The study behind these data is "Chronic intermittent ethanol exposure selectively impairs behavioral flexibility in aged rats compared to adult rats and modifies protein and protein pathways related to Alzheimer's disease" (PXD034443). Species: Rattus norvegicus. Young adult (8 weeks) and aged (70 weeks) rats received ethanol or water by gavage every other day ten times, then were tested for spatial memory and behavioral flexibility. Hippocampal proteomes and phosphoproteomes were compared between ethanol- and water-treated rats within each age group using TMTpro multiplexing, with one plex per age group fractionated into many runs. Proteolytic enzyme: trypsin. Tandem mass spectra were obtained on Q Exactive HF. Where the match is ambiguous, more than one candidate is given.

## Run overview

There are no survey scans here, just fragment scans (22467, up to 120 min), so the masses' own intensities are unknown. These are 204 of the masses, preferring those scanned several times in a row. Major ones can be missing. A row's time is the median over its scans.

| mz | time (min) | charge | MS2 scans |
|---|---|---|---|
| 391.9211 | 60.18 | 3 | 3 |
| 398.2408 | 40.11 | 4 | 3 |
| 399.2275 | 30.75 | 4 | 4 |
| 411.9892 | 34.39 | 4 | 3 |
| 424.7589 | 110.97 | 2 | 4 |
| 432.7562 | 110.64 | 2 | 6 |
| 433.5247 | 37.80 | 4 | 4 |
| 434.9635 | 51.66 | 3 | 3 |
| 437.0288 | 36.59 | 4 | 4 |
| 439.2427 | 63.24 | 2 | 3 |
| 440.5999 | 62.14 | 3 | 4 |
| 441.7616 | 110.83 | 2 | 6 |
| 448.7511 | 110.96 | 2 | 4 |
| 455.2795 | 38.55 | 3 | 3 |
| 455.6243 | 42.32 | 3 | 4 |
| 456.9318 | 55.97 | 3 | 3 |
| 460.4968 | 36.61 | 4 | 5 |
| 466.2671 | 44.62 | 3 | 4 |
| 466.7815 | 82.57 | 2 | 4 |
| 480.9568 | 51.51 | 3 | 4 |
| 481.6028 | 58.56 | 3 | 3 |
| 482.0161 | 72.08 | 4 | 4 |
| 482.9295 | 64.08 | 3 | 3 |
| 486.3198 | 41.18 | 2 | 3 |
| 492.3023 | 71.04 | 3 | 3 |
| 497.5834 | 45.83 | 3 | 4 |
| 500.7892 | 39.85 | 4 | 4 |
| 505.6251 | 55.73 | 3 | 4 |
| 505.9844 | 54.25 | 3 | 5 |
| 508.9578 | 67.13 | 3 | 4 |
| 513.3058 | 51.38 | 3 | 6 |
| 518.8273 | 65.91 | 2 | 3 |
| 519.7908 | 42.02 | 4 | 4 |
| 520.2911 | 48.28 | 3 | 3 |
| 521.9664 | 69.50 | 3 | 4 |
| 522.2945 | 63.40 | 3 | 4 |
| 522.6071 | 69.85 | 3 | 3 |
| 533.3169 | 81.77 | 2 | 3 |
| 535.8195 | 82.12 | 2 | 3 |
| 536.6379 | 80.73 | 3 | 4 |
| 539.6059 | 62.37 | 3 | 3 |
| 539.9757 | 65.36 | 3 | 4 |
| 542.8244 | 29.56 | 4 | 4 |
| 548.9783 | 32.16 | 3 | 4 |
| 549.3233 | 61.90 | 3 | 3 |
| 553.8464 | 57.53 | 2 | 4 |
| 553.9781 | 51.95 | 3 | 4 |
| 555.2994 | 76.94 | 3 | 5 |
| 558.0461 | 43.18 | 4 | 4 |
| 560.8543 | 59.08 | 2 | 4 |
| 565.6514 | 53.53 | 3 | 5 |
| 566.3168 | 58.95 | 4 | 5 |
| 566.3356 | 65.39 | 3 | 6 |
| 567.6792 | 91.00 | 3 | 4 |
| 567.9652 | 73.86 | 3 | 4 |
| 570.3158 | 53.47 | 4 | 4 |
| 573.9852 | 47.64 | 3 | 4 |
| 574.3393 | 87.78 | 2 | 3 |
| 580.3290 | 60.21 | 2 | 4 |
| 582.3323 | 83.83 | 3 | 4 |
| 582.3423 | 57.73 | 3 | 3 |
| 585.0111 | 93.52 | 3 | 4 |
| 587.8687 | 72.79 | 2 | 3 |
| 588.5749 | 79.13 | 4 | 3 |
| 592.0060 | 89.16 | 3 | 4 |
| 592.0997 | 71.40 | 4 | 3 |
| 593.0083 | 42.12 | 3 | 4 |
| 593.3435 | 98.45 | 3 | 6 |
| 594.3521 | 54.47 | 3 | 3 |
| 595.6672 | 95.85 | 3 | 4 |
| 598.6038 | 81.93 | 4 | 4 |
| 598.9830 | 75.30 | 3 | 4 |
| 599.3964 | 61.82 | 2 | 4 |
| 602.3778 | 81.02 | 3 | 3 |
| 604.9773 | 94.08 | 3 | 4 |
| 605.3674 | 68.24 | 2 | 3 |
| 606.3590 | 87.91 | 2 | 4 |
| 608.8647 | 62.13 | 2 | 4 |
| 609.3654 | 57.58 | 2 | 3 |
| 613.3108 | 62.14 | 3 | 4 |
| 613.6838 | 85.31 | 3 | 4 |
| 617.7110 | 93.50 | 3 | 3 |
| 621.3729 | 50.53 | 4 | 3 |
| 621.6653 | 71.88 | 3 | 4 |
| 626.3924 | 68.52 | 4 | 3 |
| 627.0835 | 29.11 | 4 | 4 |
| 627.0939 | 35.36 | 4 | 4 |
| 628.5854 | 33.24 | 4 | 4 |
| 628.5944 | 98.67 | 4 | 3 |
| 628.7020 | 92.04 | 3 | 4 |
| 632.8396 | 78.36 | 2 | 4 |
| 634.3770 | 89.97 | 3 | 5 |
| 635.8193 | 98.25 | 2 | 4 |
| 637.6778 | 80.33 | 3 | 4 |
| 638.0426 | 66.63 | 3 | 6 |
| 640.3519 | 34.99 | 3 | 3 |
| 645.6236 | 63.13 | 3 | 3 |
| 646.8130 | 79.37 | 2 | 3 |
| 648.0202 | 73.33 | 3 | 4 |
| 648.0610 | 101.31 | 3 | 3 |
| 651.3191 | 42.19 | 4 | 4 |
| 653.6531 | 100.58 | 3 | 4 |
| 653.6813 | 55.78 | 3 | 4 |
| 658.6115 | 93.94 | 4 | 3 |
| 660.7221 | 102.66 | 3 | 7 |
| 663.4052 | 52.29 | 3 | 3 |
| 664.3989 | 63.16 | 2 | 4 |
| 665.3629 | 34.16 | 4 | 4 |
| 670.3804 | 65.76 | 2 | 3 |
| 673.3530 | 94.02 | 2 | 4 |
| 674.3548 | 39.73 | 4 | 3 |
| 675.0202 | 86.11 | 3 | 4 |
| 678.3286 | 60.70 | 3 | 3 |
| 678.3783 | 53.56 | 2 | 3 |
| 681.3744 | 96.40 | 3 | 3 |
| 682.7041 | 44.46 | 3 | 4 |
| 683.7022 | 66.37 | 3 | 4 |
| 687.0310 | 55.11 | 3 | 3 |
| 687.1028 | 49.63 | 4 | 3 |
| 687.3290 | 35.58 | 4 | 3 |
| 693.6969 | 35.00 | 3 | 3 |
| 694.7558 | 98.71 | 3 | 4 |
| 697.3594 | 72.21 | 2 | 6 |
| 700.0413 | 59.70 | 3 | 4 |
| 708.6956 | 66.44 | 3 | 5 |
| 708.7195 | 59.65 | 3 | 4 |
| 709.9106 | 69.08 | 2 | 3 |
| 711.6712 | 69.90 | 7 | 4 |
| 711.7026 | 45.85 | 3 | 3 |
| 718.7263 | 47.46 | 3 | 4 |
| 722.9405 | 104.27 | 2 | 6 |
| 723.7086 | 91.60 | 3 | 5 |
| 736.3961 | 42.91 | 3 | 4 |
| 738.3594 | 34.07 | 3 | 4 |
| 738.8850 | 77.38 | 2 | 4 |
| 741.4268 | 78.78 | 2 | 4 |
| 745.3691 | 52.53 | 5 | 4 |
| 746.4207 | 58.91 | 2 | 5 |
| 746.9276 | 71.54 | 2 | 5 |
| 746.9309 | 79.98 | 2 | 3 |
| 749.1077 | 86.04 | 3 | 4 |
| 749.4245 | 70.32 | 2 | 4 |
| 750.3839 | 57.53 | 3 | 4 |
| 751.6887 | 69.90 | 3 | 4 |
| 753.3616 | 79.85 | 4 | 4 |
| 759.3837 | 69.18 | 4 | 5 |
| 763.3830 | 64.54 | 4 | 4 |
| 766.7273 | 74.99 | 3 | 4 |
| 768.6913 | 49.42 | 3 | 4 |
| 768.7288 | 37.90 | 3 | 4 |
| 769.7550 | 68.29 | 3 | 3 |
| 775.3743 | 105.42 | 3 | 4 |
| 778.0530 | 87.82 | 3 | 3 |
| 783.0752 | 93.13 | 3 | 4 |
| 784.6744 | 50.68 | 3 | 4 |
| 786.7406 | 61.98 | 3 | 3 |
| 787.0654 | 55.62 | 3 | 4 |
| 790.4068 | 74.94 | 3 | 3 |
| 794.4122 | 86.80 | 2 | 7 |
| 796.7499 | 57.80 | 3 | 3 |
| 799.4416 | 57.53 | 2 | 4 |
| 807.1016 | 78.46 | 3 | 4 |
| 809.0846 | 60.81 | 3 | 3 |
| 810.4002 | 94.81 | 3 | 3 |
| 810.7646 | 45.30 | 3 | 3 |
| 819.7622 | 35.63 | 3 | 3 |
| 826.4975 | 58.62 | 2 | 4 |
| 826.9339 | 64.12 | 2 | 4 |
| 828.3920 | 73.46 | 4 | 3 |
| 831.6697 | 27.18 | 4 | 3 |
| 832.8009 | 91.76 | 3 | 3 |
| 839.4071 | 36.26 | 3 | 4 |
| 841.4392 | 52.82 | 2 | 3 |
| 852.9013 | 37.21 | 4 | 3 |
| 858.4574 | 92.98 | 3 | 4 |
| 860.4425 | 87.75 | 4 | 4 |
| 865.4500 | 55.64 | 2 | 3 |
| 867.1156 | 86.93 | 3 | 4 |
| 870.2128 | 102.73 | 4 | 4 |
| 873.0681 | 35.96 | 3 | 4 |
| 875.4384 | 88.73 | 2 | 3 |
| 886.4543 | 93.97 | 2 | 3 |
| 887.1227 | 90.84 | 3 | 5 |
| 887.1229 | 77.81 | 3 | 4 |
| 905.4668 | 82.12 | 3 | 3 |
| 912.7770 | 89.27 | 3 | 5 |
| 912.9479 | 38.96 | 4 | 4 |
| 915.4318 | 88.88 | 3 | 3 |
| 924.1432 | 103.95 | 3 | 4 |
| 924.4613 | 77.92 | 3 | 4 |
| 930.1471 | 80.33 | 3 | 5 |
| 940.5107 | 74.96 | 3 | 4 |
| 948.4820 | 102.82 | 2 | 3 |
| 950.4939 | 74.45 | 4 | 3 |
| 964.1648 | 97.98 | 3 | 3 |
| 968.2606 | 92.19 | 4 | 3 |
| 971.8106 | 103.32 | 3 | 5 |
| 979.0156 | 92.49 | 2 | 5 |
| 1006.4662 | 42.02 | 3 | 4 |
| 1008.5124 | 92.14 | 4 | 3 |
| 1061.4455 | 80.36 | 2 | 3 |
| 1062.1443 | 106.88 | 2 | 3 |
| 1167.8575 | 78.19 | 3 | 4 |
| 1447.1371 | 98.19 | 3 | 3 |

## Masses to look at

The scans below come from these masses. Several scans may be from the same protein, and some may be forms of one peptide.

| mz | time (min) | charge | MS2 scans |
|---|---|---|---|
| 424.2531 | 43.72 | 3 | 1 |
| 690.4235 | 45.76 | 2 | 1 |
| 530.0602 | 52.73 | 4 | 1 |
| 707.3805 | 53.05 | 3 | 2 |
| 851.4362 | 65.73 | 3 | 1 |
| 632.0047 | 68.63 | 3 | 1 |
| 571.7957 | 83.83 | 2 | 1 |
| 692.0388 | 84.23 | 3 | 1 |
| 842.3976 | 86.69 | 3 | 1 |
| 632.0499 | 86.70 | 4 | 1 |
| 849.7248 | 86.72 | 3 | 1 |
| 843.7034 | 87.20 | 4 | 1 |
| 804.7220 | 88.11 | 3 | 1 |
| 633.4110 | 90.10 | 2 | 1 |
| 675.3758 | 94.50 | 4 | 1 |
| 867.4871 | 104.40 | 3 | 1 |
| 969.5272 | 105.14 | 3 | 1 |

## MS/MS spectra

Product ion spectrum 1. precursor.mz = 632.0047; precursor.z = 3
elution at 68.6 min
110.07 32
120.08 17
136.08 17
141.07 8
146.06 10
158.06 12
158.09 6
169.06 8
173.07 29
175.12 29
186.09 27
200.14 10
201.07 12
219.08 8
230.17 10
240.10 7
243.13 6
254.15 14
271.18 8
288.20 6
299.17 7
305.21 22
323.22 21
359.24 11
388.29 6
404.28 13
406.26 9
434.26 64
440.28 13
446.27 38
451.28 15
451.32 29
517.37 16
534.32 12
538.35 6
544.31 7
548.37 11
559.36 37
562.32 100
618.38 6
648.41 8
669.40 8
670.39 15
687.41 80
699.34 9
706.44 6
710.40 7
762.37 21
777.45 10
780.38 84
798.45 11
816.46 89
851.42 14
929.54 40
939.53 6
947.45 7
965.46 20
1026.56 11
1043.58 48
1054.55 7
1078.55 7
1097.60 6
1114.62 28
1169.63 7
What each peak is: 175.12 -> y1; 288.20 -> y2; 359.24 -> y3; 446.27 -> y4; 559.36 -> y5; 687.41 -> y6; 816.46 -> y7; 929.54 -> y8; 1043.58 -> y9; 1114.62 -> y10; 434.26 -> b1; 562.32 -> b2; 780.38 -> b3; 851.42 -> b4; 965.46 -> b5; 1078.55 -> b6; 158.09 -> y1-NH3; 271.18 -> y2-NH3; 669.40 -> y6-H2O; 670.39 -> y6-NH3; 798.45 -> y7-H2O; 1026.56 -> y9-NH3; 1097.60 -> y10-NH3; 544.31 -> b2-H2O; 762.37 -> b3-H2O; 947.45 -> b5-H2O; 406.26 -> a1; 534.32 -> a2; 186.09 -> internal-AN; 243.13 -> internal-LE; 299.17 -> internal-ANL; 305.21 -> whole tag
Peptide: (tmtpro)-EQW(diox)ANLEQLSAIR
Conf.: 0.90

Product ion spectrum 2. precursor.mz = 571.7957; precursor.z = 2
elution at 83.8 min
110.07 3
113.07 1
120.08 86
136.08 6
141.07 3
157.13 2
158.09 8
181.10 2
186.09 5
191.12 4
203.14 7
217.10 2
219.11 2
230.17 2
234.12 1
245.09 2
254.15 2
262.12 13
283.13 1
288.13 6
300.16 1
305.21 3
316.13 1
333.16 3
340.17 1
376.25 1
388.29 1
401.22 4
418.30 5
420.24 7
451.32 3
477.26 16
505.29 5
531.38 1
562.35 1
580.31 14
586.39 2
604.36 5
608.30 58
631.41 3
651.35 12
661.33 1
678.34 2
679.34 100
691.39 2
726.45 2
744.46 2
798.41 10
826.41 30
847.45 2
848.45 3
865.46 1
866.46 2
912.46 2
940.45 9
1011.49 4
What each peak is: 203.14 -> y2; 420.24 -> b1; 477.26 -> b2; 608.30 -> b3; 679.34 -> b4; 826.41 -> b5; 940.45 -> b6; 1011.49 -> b7; 300.16 -> y3-NH3; 661.33 -> b4-H2O; 580.31 -> a3; 651.35 -> a4; 798.41 -> a5; 912.46 -> a6; 158.09 -> internal-NA-CO; 186.09 -> internal-NA; 191.12 -> internal-AF-CO; 219.11 -> internal-AF; 234.12 -> internal-FN-CO; 262.12 -> internal-FN; 333.16 -> internal-AFN; 120.08 -> immonium F; 305.21 -> whole tag
Peptide: (tmtpro)-DGMAFNAL
Conf.: 0.99

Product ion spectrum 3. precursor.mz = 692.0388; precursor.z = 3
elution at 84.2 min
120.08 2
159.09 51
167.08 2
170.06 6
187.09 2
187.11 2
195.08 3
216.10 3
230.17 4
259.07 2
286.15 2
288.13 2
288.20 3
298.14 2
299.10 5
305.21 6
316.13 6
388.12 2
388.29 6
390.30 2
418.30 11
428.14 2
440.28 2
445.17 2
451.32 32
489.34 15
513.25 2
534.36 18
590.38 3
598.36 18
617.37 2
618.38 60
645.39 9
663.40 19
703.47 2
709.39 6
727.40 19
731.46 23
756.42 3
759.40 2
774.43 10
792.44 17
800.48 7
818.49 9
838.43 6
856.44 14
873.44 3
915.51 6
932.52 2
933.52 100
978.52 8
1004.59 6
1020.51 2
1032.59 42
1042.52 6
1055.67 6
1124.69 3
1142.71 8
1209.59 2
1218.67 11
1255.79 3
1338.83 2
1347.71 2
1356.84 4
What each peak is: 451.32 -> y1; 598.36 -> y2; 727.40 -> y3; 856.44 -> y4; 1042.52 -> y5; 418.30 -> b1; 489.34 -> b2; 618.38 -> b3; 731.46 -> b4; 818.49 -> b5; 933.52 -> b6; 1032.59 -> b7; 1218.67 -> b8; 1347.71 -> b9; 534.36 -> y2-CH4SO; 663.40 -> y3-CH4SO; 709.39 -> y3-H2O; 792.44 -> y4-CH4SO; 838.43 -> y4-H2O; 978.52 -> y5-CH4SO; 513.25 -> y5-NH3++; 800.48 -> b5-H2O; 915.51 -> b6-H2O; 390.30 -> a1; 590.38 -> a3; 703.47 -> a4; 1004.59 -> a7; 286.15 -> internal-VW; 288.13 -> internal-WE-CO; 316.13 -> internal-WE; 445.17 -> internal-WEE; 159.09 -> immonium W; 305.21 -> whole tag
Peptide: (tmtpro)-LAEISDVWEEM(ox)K(tmtpro)
Conf.: 0.99

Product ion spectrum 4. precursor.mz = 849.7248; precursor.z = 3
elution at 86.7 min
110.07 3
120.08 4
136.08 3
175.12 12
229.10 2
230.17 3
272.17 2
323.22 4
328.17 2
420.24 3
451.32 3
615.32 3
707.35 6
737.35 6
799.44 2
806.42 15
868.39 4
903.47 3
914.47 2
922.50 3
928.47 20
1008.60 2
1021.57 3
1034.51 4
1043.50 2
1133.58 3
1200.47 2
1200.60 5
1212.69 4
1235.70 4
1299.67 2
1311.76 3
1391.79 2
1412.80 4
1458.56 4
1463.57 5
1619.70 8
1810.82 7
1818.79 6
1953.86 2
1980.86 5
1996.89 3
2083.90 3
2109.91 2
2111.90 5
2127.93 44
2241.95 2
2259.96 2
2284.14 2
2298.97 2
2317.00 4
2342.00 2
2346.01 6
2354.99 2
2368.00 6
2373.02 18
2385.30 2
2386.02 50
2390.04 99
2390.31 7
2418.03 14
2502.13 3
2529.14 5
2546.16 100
What each peak is: 175.12 -> y1; 928.47 -> y7; 1810.82 -> y15; 1996.89 -> y17; 2127.93 -> y18; 420.24 -> b1; 737.35 -> b4; 868.39 -> b5; 1619.70 -> b12; 1818.79 -> b14; 2259.96 -> b17; 2109.91 -> y18-H2O; 2241.95 -> b17-H2O; 120.08 -> immonium F; 136.08 -> immonium Y
Peptide: (tmtpro)-DMGEMVTQGQTDAQYMFLR plus a sodium ion in place of a proton (+21.982 Da), site not determined
Conf.: 0.40

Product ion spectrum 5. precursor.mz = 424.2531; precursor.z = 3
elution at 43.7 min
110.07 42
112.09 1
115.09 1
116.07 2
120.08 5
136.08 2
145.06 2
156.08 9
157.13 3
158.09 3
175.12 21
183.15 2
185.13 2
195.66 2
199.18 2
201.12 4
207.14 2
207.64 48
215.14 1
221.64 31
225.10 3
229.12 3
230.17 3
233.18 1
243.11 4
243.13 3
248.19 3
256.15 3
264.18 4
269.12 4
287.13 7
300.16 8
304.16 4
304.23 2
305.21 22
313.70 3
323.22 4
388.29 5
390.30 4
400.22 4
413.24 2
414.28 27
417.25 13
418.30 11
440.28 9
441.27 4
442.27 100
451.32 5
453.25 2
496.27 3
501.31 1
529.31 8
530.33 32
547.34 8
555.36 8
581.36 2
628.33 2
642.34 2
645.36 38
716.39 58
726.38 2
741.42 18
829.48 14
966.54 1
What each peak is: 175.12 -> y1; 304.16 -> y2; 417.25 -> y3; 530.33 -> y4; 645.36 -> y5; 716.39 -> y6; 829.48 -> y7; 442.27 -> b1; 221.64 -> b1++; 555.36 -> b2; 313.70 -> b3++; 741.42 -> b4; 158.09 -> y1-NH3; 287.13 -> y2-NH3; 400.22 -> y3-NH3; 628.33 -> y5-NH3; 414.28 -> a1; 157.13 -> internal-IA-CO; 185.13 -> internal-IA; 201.12 -> internal-DI-CO; 215.14 -> internal-IE-CO; 229.12 -> internal-DI; 243.13 -> internal-IE; 300.16 -> internal-IAD; 413.24 -> internal-IADI; 110.07 -> immonium H; 112.09 -> immonium R-NH3; 305.21 -> whole tag
Peptide: (tmtpro)-HIADIIER
Conf.: 0.99

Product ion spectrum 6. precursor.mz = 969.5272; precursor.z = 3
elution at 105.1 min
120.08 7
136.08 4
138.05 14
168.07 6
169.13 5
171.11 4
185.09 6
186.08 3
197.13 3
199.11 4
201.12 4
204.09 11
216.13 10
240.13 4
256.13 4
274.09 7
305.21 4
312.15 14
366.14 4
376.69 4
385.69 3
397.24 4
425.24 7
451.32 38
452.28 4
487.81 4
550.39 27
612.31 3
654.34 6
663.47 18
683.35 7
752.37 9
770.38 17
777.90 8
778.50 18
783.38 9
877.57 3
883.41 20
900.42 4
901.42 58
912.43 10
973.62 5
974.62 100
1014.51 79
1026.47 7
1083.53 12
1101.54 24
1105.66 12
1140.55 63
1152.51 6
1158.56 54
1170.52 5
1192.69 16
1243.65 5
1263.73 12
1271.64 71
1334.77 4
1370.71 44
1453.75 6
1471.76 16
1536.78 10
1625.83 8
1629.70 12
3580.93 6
What each peak is: 451.32 -> y1; 550.39 -> y2; 663.47 -> y3; 778.50 -> y4; 877.57 -> y5; 974.62 -> y6; 487.81 -> y6++; 1105.66 -> y7; 1192.69 -> y8; 1263.73 -> y9; 1334.77 -> y10; 452.28 -> b1; 612.31 -> b2; 683.35 -> b3; 770.38 -> b4; 901.42 -> b5; 1014.51 -> b6; 1101.54 -> b7; 1158.56 -> b8; 1271.64 -> b9; 1370.71 -> b10; 1471.76 -> b11; 752.37 -> b4-H2O; 883.41 -> b5-H2O; 1083.53 -> b7-H2O; 1140.55 -> b8-H2O; 1453.75 -> b11-H2O; 1625.83 -> b13-H2O; 1243.65 -> a9; 169.13 -> internal-PV-CO; 171.11 -> internal-GL; 197.13 -> internal-PV; 201.12 -> internal-IS; 312.15 -> internal-PVD; 425.24 -> internal-PVDI; 120.08 -> immonium F; 305.21 -> whole tag
Peptide: (tmtpro)-FC(cam)ASMISGLVTTAASMPVDIVK(tmtpro)
Conf.: 0.99

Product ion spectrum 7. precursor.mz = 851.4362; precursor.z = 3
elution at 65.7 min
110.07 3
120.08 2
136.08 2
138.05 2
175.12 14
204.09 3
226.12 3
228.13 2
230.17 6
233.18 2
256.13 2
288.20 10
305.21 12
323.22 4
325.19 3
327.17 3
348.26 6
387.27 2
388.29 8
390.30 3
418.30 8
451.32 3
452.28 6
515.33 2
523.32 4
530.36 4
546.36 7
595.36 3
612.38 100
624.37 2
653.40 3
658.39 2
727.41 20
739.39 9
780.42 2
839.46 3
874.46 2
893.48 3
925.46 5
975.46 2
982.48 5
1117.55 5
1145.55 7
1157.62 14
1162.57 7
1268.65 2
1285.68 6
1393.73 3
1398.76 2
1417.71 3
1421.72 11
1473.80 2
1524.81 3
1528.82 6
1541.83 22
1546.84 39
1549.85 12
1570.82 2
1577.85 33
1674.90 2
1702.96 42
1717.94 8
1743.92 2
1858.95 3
What each peak is: 175.12 -> y1; 288.20 -> y2; 387.27 -> y3; 515.33 -> y4; 612.38 -> y5; 727.41 -> y6; 975.46 -> y8; 1570.82 -> y10; 452.28 -> b1; 523.32 -> b2; 624.37 -> b3; 739.39 -> b4; 925.46 -> b6; 982.48 -> b7; 1145.55 -> b8; 1577.85 -> b9; 1674.90 -> b10; 595.36 -> y5-NH3; 780.42 -> b9-H2O++; 1117.55 -> a8; 1549.85 -> a9; 226.12 -> internal-PQ; 228.13 -> internal-QV; 325.19 -> internal-PQV; 530.36 -> internal-K(tmtpro)P; 653.40 -> internal-GYK(tmtpro); 120.08 -> immonium F; 136.08 -> immonium Y; 305.21 -> whole tag
Peptide: (tmtpro)-FATDGEGYK(tmtpro)PC(triox)DPQVIR
Conf.: 0.90

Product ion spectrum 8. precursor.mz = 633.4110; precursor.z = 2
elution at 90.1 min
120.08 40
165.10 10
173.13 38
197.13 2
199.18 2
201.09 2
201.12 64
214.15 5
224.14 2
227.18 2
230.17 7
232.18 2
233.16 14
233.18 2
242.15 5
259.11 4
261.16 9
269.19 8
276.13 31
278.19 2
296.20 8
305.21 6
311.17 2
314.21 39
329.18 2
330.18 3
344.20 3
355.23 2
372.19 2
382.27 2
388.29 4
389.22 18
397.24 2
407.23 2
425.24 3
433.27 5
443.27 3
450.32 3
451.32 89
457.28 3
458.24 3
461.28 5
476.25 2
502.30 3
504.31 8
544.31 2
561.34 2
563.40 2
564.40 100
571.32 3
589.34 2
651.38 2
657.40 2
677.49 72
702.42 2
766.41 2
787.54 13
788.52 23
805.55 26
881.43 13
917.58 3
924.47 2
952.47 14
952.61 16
What each peak is: 451.32 -> y1; 564.40 -> y2; 677.49 -> y3; 805.55 -> y4; 952.61 -> y5; 201.12 -> b2; 314.21 -> b3; 461.28 -> b4; 589.34 -> b5; 702.42 -> b6; 787.54 -> y4-H2O; 788.52 -> y4-NH3; 296.20 -> b3-H2O; 443.27 -> b4-H2O; 571.32 -> b5-H2O; 173.13 -> a2; 561.34 -> a5; 199.18 -> internal-LL-CO; 214.15 -> internal-QL-CO; 227.18 -> internal-LL; 233.16 -> internal-LF-CO; 242.15 -> internal-QL; 261.16 -> internal-LF; 276.13 -> internal-FQ; 355.23 -> internal-QLL; 389.22 -> internal-LFQ; 502.30 -> internal-LLFQ; 120.08 -> immonium F; 305.21 -> whole tag
Peptide: SLLFQLLK(tmtpro)
Conf.: 0.99

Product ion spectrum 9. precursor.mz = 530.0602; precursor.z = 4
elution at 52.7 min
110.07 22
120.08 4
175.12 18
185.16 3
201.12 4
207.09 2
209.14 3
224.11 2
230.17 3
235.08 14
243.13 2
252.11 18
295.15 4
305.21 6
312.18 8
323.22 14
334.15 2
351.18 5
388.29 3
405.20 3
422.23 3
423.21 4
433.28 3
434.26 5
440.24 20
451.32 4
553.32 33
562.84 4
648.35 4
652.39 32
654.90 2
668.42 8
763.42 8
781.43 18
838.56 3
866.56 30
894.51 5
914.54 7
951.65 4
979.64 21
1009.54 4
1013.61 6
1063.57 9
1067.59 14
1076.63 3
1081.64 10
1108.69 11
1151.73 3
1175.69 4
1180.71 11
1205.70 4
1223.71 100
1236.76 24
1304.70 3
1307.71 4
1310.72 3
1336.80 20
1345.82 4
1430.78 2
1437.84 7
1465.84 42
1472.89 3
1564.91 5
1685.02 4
What each peak is: 175.12 -> y1; 312.18 -> y2; 440.24 -> y3; 553.32 -> y4; 652.39 -> y5; 781.43 -> y6; 894.51 -> y7; 1009.54 -> y8; 434.26 -> b1; 866.56 -> b2; 979.64 -> b3; 1108.69 -> b4; 1223.71 -> b5; 1336.80 -> b6; 1465.84 -> b7; 1564.91 -> b8; 295.15 -> y2-NH3; 422.23 -> y3-H2O; 423.21 -> y3-NH3; 763.42 -> y6-H2O; 1205.70 -> b5-H2O; 838.56 -> a2; 951.65 -> a3; 1437.84 -> a7; 243.13 -> internal-LE; 110.07 -> immonium H; 305.21 -> whole tag
Peptide: (tmtpro)-EK(tmtpro)LEDLEVIQHR
Conf.: 0.99

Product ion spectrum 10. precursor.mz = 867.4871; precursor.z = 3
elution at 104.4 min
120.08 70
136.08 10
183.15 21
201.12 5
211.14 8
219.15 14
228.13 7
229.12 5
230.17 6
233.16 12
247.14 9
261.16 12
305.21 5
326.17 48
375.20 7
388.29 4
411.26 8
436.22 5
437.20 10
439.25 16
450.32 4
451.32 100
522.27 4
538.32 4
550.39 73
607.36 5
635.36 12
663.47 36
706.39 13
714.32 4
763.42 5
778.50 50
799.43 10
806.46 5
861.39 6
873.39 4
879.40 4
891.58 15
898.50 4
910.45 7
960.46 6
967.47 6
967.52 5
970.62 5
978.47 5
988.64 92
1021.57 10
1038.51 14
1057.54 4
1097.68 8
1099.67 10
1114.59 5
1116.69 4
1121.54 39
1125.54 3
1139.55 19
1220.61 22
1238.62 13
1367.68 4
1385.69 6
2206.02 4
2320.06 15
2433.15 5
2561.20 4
What each peak is: 451.32 -> y1; 550.39 -> y2; 663.47 -> y3; 778.50 -> y4; 891.58 -> y5; 988.64 -> y6; 1116.69 -> y7; 261.16 -> b2; 522.27 -> b5; 635.36 -> b6; 706.39 -> b7; 763.42 -> b8; 910.45 -> b9; 967.47 -> b10; 1038.51 -> b11; 1139.55 -> b12; 1238.62 -> b13; 1385.69 -> b14; 970.62 -> y6-H2O; 1099.67 -> y7-NH3; 1121.54 -> b12-H2O; 1220.61 -> b13-H2O; 1367.68 -> b14-H2O; 233.16 -> a2; 607.36 -> a6; 183.15 -> internal-PL-CO; 201.12 -> internal-TV; 211.14 -> internal-PL; 219.15 -> internal-VF-CO; 228.13 -> internal-VQ; 229.12 -> internal-LD; 247.14 -> internal-VF; 326.17 -> internal-PLD; 375.20 -> internal-FVQ; 439.25 -> internal-PLDL; 538.32 -> internal-PLDLV; 120.08 -> immonium F; 305.21 -> whole tag
Peptide: FLFGGLAGM(ox)GATVFVQPLDLVK(tmtpro)
Conf.: 0.99

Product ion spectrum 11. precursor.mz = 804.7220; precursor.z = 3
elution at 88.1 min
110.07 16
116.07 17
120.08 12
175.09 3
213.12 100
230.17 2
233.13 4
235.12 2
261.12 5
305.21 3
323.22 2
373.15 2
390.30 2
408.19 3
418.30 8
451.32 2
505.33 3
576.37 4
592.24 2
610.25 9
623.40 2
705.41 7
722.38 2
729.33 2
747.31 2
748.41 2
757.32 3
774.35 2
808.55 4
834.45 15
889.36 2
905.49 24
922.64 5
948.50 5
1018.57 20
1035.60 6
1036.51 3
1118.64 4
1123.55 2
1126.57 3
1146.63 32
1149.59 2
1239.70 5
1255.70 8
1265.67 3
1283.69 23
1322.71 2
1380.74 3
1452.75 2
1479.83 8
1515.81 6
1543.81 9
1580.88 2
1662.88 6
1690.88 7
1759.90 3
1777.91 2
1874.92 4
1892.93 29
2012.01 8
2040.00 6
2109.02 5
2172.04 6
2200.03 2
What each peak is: 116.07 -> y1; 213.12 -> y2; 373.15 -> y3; 418.30 -> b1; 505.33 -> b2; 576.37 -> b3; 705.41 -> b4; 834.45 -> b5; 905.49 -> b6; 1018.57 -> b7; 1146.63 -> b8; 1283.69 -> b9; 1380.74 -> b10; 1543.81 -> b11; 1690.88 -> b12; 1777.91 -> b13; 1892.93 -> b14; 2040.00 -> b15; 2200.03 -> b16; 1265.67 -> b9-H2O; 1759.90 -> b13-H2O; 1874.92 -> b14-H2O; 390.30 -> a1; 1118.64 -> a8; 1255.70 -> a9; 1515.81 -> a11; 1662.88 -> a12; 2012.01 -> a15; 2172.04 -> a16; 233.13 -> internal-PY-CO; 235.12 -> internal-HP; 261.12 -> internal-PY; 408.19 -> internal-PYF; 610.25 -> internal-PYFSD; 757.32 -> internal-PYFSDF; 110.07 -> immonium H; 120.08 -> immonium F; 305.21 -> whole tag
Peptide: (tmtpro)-ISAEEALQHPYFSDFC(cam)PP
Conf.: 0.99

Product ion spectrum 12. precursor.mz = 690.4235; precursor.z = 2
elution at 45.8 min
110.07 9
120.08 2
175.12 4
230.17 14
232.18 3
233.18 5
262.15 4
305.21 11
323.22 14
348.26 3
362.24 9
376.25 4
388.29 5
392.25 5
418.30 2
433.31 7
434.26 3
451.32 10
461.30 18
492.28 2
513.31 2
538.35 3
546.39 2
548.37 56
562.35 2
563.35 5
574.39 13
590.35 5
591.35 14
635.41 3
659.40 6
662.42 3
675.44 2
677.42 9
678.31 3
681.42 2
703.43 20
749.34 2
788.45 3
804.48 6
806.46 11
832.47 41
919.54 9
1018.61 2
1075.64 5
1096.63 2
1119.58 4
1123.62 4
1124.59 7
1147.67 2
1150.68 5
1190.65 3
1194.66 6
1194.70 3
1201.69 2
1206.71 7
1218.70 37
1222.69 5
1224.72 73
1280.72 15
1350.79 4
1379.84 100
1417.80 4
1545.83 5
What each peak is: 451.32 -> y1; 548.37 -> y2; 677.42 -> y3; 806.46 -> y4; 919.54 -> y5; 1018.61 -> y6; 362.24 -> b1; 461.30 -> b2; 574.39 -> b3; 703.43 -> b4; 832.47 -> b5; 659.40 -> y3-H2O; 788.45 -> y4-H2O; 433.31 -> a2; 546.39 -> a3; 675.44 -> a4; 804.48 -> a5; 681.42 -> prec-H2O++; 1379.84 -> prec; 305.21 -> whole tag
Peptide: (tmtpro)-GVIEEPK(tmtpro)
Conf.: 0.99

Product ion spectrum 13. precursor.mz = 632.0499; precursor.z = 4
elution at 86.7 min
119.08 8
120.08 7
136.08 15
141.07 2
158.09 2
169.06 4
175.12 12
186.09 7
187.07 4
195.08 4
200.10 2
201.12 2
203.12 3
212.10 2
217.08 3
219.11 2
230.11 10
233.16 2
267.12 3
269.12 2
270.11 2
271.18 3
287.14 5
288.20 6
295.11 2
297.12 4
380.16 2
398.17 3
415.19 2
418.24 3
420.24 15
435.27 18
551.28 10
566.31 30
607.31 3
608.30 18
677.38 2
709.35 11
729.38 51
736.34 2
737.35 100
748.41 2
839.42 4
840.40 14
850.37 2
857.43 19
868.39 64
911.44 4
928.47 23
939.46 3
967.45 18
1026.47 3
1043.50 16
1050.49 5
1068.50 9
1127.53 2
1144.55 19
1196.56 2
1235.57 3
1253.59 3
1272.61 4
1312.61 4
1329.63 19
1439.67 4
What each peak is: 175.12 -> y1; 288.20 -> y2; 435.27 -> y3; 566.31 -> y4; 729.38 -> y5; 857.43 -> y6; 928.47 -> y7; 1043.50 -> y8; 1144.55 -> y9; 1272.61 -> y10; 1329.63 -> y11; 420.24 -> b1; 551.28 -> b2; 608.30 -> b3; 737.35 -> b4; 868.39 -> b5; 967.45 -> b6; 1068.50 -> b7; 1196.56 -> b8; 1253.59 -> b9; 158.09 -> y1-NH3; 271.18 -> y2-NH3; 418.24 -> y3-NH3; 840.40 -> y6-NH3; 911.44 -> y7-NH3; 1026.47 -> y8-NH3; 1127.53 -> y9-NH3; 1312.61 -> y11-NH3; 1439.67 -> y12-H2O; 850.37 -> b5-H2O; 1050.49 -> b7-H2O; 1235.57 -> b9-H2O; 709.35 -> a4; 939.46 -> a6; 169.06 -> internal-GE-H2O; 186.09 -> internal-QG; 187.07 -> internal-GE; 200.10 -> internal-AQ; 201.12 -> internal-VT; 212.10 -> internal-TQ-H2O; 217.08 -> internal-TD; 230.11 -> internal-TQ; 267.12 -> internal-YM-CO; 269.12 -> internal-TQG-H2O; 287.14 -> internal-TQG; 295.11 -> internal-YM; 415.19 -> internal-TQGQ; 120.08 -> immonium F; 136.08 -> immonium Y
Peptide: (tmtpro)-DMGEMVTQGQTDAQYMFLR
Conf.: 0.99

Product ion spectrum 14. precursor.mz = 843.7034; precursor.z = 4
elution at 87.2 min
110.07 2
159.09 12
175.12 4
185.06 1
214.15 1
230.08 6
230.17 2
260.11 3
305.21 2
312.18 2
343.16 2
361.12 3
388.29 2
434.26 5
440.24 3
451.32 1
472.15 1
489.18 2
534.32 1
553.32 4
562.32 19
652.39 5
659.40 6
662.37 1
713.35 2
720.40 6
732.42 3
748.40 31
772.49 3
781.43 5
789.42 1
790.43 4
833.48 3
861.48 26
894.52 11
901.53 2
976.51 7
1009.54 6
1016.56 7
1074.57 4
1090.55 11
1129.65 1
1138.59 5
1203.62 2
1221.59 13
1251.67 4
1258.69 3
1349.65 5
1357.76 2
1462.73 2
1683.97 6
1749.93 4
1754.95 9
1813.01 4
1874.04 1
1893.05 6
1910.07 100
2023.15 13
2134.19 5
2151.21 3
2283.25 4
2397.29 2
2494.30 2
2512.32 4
Compared with scan 9, this peptide measures about 1254.57 Da heavier. The peaks in common include scan 9's y1, y2, y3, y4, y5, y6, y7 and y8.
What each peak is: 175.12 -> y1; 312.18 -> y2; 440.24 -> y3; 553.32 -> y4; 652.39 -> y5; 781.43 -> y6; 894.52 -> y7; 1009.54 -> y8; 1138.59 -> y9; 1251.67 -> y10; 1683.97 -> y11; 1813.01 -> y12; 1910.07 -> y13; 2023.15 -> y14; 2151.21 -> y15; 434.26 -> b1; 562.32 -> b2; 748.40 -> b3; 861.48 -> b4; 976.51 -> b5; 1090.55 -> b6; 1221.59 -> b7; 1349.65 -> b8; 1462.73 -> b9; 833.48 -> y11-H2O++; 1893.05 -> y13-NH3; 2134.19 -> y15-NH3; 2494.30 -> y18-NH3; 534.32 -> a2; 720.40 -> a3; 230.08 -> internal-N(deam)N; 260.11 -> internal-MQ; 343.16 -> internal-LN(deam)N; 361.12 -> internal-N(deam)NM; 489.18 -> internal-N(deam)NMQ; 659.40 -> internal-PEK(tmtpro); 772.49 -> internal-IPEK(tmtpro); 901.53 -> internal-PEK(tmtpro)LE; 1016.56 -> internal-PEK(tmtpro)LED; 110.07 -> immonium H; 159.09 -> immonium W; 305.21 -> whole tag
Peptide: (tmtpro)-EQWLN(deam)NMQIPEK(tmtpro)LEDLEVIQHR
Conf.: 0.90
Also possible: (tmtpro)-EQWLNN(deam)MQIPEK(tmtpro)LEDLEVIQHR (prob. 0.05)
Too few site-determining ions to place the modification firmly.

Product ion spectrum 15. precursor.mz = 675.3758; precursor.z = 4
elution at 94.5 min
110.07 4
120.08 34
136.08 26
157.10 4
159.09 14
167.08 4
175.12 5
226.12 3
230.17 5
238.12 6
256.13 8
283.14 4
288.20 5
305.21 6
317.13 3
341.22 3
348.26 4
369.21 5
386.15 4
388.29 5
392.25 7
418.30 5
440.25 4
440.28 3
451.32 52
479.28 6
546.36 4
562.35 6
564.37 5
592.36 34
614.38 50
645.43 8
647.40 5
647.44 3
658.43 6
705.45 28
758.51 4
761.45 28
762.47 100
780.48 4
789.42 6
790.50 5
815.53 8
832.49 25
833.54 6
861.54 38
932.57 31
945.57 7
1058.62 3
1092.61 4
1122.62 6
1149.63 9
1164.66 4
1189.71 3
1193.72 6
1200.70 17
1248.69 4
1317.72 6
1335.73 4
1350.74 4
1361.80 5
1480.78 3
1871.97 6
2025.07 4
What each peak is: 451.32 -> y1; 614.38 -> y2; 761.45 -> y3; 832.49 -> y4; 945.57 -> y5; 1200.70 -> y8; 392.25 -> b1; 479.28 -> b2; 592.36 -> b3; 705.45 -> b4; 762.47 -> b5; 861.54 -> b6; 932.57 -> b7; 1092.61 -> b8; 1149.63 -> b9; 1248.69 -> b10; 1335.73 -> b11; 1317.72 -> b11-H2O; 1480.78 -> b12-H2O; 564.37 -> a3; 833.54 -> a6; 157.10 -> internal-GV; 238.12 -> internal-PSA-H2O; 256.13 -> internal-PSA; 317.13 -> internal-C(cam)GV; 341.22 -> internal-IGVA; 369.21 -> internal-PSAL; 440.25 -> internal-PSALA; 120.08 -> immonium F; 136.08 -> immonium Y; 305.21 -> whole tag
Peptide: (tmtpro)-SSLIGVAC(cam)GVSYPSALAFYK(tmtpro)
Conf.: 0.99

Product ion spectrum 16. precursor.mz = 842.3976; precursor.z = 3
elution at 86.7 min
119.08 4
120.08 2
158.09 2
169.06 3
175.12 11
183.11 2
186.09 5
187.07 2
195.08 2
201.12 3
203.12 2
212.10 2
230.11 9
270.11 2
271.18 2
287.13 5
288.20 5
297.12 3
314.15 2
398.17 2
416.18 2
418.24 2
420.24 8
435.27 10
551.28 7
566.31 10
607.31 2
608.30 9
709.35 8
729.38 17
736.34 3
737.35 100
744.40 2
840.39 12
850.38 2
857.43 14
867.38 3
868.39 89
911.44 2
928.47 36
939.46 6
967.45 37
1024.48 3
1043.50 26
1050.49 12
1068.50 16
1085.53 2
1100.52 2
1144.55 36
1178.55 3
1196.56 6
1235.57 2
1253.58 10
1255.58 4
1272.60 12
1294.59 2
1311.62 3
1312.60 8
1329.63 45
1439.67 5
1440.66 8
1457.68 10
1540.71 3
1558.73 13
The same neutral mass as scan 13, in a different charge state and at about the same time. Recurring here: that scan's y4, y5, y6, y7, y8, y9, y10 and y11.
What each peak is: 175.12 -> y1; 288.20 -> y2; 435.27 -> y3; 566.31 -> y4; 729.38 -> y5; 857.43 -> y6; 928.47 -> y7; 1043.50 -> y8; 1144.55 -> y9; 1272.60 -> y10; 1329.63 -> y11; 1457.68 -> y12; 1558.73 -> y13; 420.24 -> b1; 551.28 -> b2; 608.30 -> b3; 737.35 -> b4; 868.39 -> b5; 967.45 -> b6; 1068.50 -> b7; 1196.56 -> b8; 1253.58 -> b9; 158.09 -> y1-NH3; 271.18 -> y2-NH3; 418.24 -> y3-NH3; 911.44 -> y7-NH3; 1255.58 -> y10-NH3; 1311.62 -> y11-H2O; 1312.60 -> y11-NH3; 1439.67 -> y12-H2O; 1440.66 -> y12-NH3; 1540.71 -> y13-H2O; 850.38 -> b5-H2O; 1050.49 -> b7-H2O; 1178.55 -> b8-H2O; 1235.57 -> b9-H2O; 709.35 -> a4; 840.39 -> a5; 939.46 -> a6; 169.06 -> internal-GE-H2O; 183.11 -> internal-VT-H2O; 186.09 -> internal-QG; 187.07 -> internal-GE; 201.12 -> internal-VT; 212.10 -> internal-TQ-H2O; 230.11 -> internal-TQ; 287.13 -> internal-TQG; 416.18 -> internal-QTDA; 120.08 -> immonium F
Peptide: (tmtpro)-DMGEMVTQGQTDAQYMFLR
Conf.: 0.99

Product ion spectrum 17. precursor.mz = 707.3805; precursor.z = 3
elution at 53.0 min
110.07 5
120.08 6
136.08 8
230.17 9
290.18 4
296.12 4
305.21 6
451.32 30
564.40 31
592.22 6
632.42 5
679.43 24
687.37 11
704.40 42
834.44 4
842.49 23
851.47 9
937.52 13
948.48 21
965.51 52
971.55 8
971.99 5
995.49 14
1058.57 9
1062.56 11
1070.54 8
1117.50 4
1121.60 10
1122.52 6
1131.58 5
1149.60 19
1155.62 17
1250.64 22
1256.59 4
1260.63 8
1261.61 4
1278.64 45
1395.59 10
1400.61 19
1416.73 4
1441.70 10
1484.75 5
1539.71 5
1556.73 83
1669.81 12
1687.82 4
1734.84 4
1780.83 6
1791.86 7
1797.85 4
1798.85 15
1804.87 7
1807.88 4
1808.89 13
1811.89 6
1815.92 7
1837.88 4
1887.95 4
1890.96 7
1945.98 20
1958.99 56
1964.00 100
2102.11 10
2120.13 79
What each peak is: 451.32 -> y1; 564.40 -> y2; 679.43 -> y3; 842.49 -> y4; 1058.57 -> y6; 1155.62 -> y7; 1416.73 -> y9; 704.40 -> b3; 851.47 -> b4; 965.51 -> b5; 1062.56 -> b6; 1149.60 -> b7; 1278.64 -> b8; 1441.70 -> b9; 1556.73 -> b10; 1669.81 -> b11; 687.37 -> b3-NH3; 834.44 -> b4-NH3; 948.48 -> b5-NH3; 1131.58 -> b7-H2O; 1260.63 -> b8-H2O; 1261.61 -> b8-NH3; 1539.71 -> b10-NH3; 937.52 -> a5; 1121.60 -> a7; 1250.64 -> a8; 2120.13 -> prec; 592.22 -> internal-PSEYD; 120.08 -> immonium F; 136.08 -> immonium Y; 305.21 -> whole tag
Peptide: (tmtpro)-RQDFNPSEYDLK(tmtpro)
Conf.: 0.99

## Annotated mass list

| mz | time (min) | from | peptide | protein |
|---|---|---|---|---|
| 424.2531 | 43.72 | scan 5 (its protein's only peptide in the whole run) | (tmtpro)-HIADIIER | Ift70b (rests on one peptide) |
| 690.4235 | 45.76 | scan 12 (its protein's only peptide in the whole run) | (tmtpro)-GVIEEPK(tmtpro) | Gid8 (rests on one peptide) |
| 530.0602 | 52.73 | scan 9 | (tmtpro)-EK(tmtpro)LEDLEVIQHR | Sptbn1 |
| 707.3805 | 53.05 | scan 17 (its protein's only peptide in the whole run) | (tmtpro)-RQDFNPSEYDLK(tmtpro) | Aspscr1 (rests on one peptide) |
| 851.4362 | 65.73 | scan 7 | (tmtpro)-FATDGEGYK(tmtpro)PC(triox)DPQVIR | Sptbn1 |
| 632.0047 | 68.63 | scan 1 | (tmtpro)-EQW(diox)ANLEQLSAIR | Sptbn1 |
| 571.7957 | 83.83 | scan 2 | (tmtpro)-DGMAFNAL | Sptbn1 |
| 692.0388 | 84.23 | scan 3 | (tmtpro)-LAEISDVWEEM(ox)K(tmtpro) | Sptbn1 |
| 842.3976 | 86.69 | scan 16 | (tmtpro)-DMGEMVTQGQTDAQYMFLR | Sptbn1 |
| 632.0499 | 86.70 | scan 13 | (tmtpro)-DMGEMVTQGQTDAQYMFLR | Sptbn1 |
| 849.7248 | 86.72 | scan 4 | (tmtpro)-DMGEMVTQGQTDAQYMFLR + a sodium ion in place of a proton (+21.982 Da) (site open) (only a guess) | Sptbn1, if the peptide is right |
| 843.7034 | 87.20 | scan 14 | (tmtpro)-EQWLN(deam)NMQIPEK(tmtpro)LEDLEVIQHR (site uncertain) | Sptbn1 |
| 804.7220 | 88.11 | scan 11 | (tmtpro)-ISAEEALQHPYFSDFC(cam)PP | Cdk5 |
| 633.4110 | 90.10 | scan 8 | SLLFQLLK(tmtpro) | Cdk5 |
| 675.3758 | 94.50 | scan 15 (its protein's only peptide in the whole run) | (tmtpro)-SSLIGVAC(cam)GVSYPSALAFYK(tmtpro) | Tmem126b (rests on one peptide) |
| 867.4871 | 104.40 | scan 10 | FLFGGLAGM(ox)GATVFVQPLDLVK(tmtpro) | Slc25a11 |
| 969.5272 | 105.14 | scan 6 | (tmtpro)-FC(cam)ASMISGLVTTAASMPVDIVK(tmtpro) | Slc25a11 |

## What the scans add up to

- Scans 1, 2, 3, 7, 9, 13, 14 and 16: 7 peptides of Spectrin beta chain (Sptbn1, A6JQC5). These scans cover residues 204-211, 594-610, 724-736, 869-890, 1037-1048 and 1123-1141 of its 2363 residues. Scan 4 may belong here too.
- Scans 6 and 10: 2 peptides of Mitochondrial 2-oxoglutarate/malate carrier protein (Slc25a11, A6HG73). These scans cover residues 25-46 and 223-244 of its 314 residues.
- Scans 8 and 11: 2 peptides of Cyclin-dependent kinase 5 (Cdk5, Q03114). These scans cover residues 105-112 and 275-292 of its 292 residues.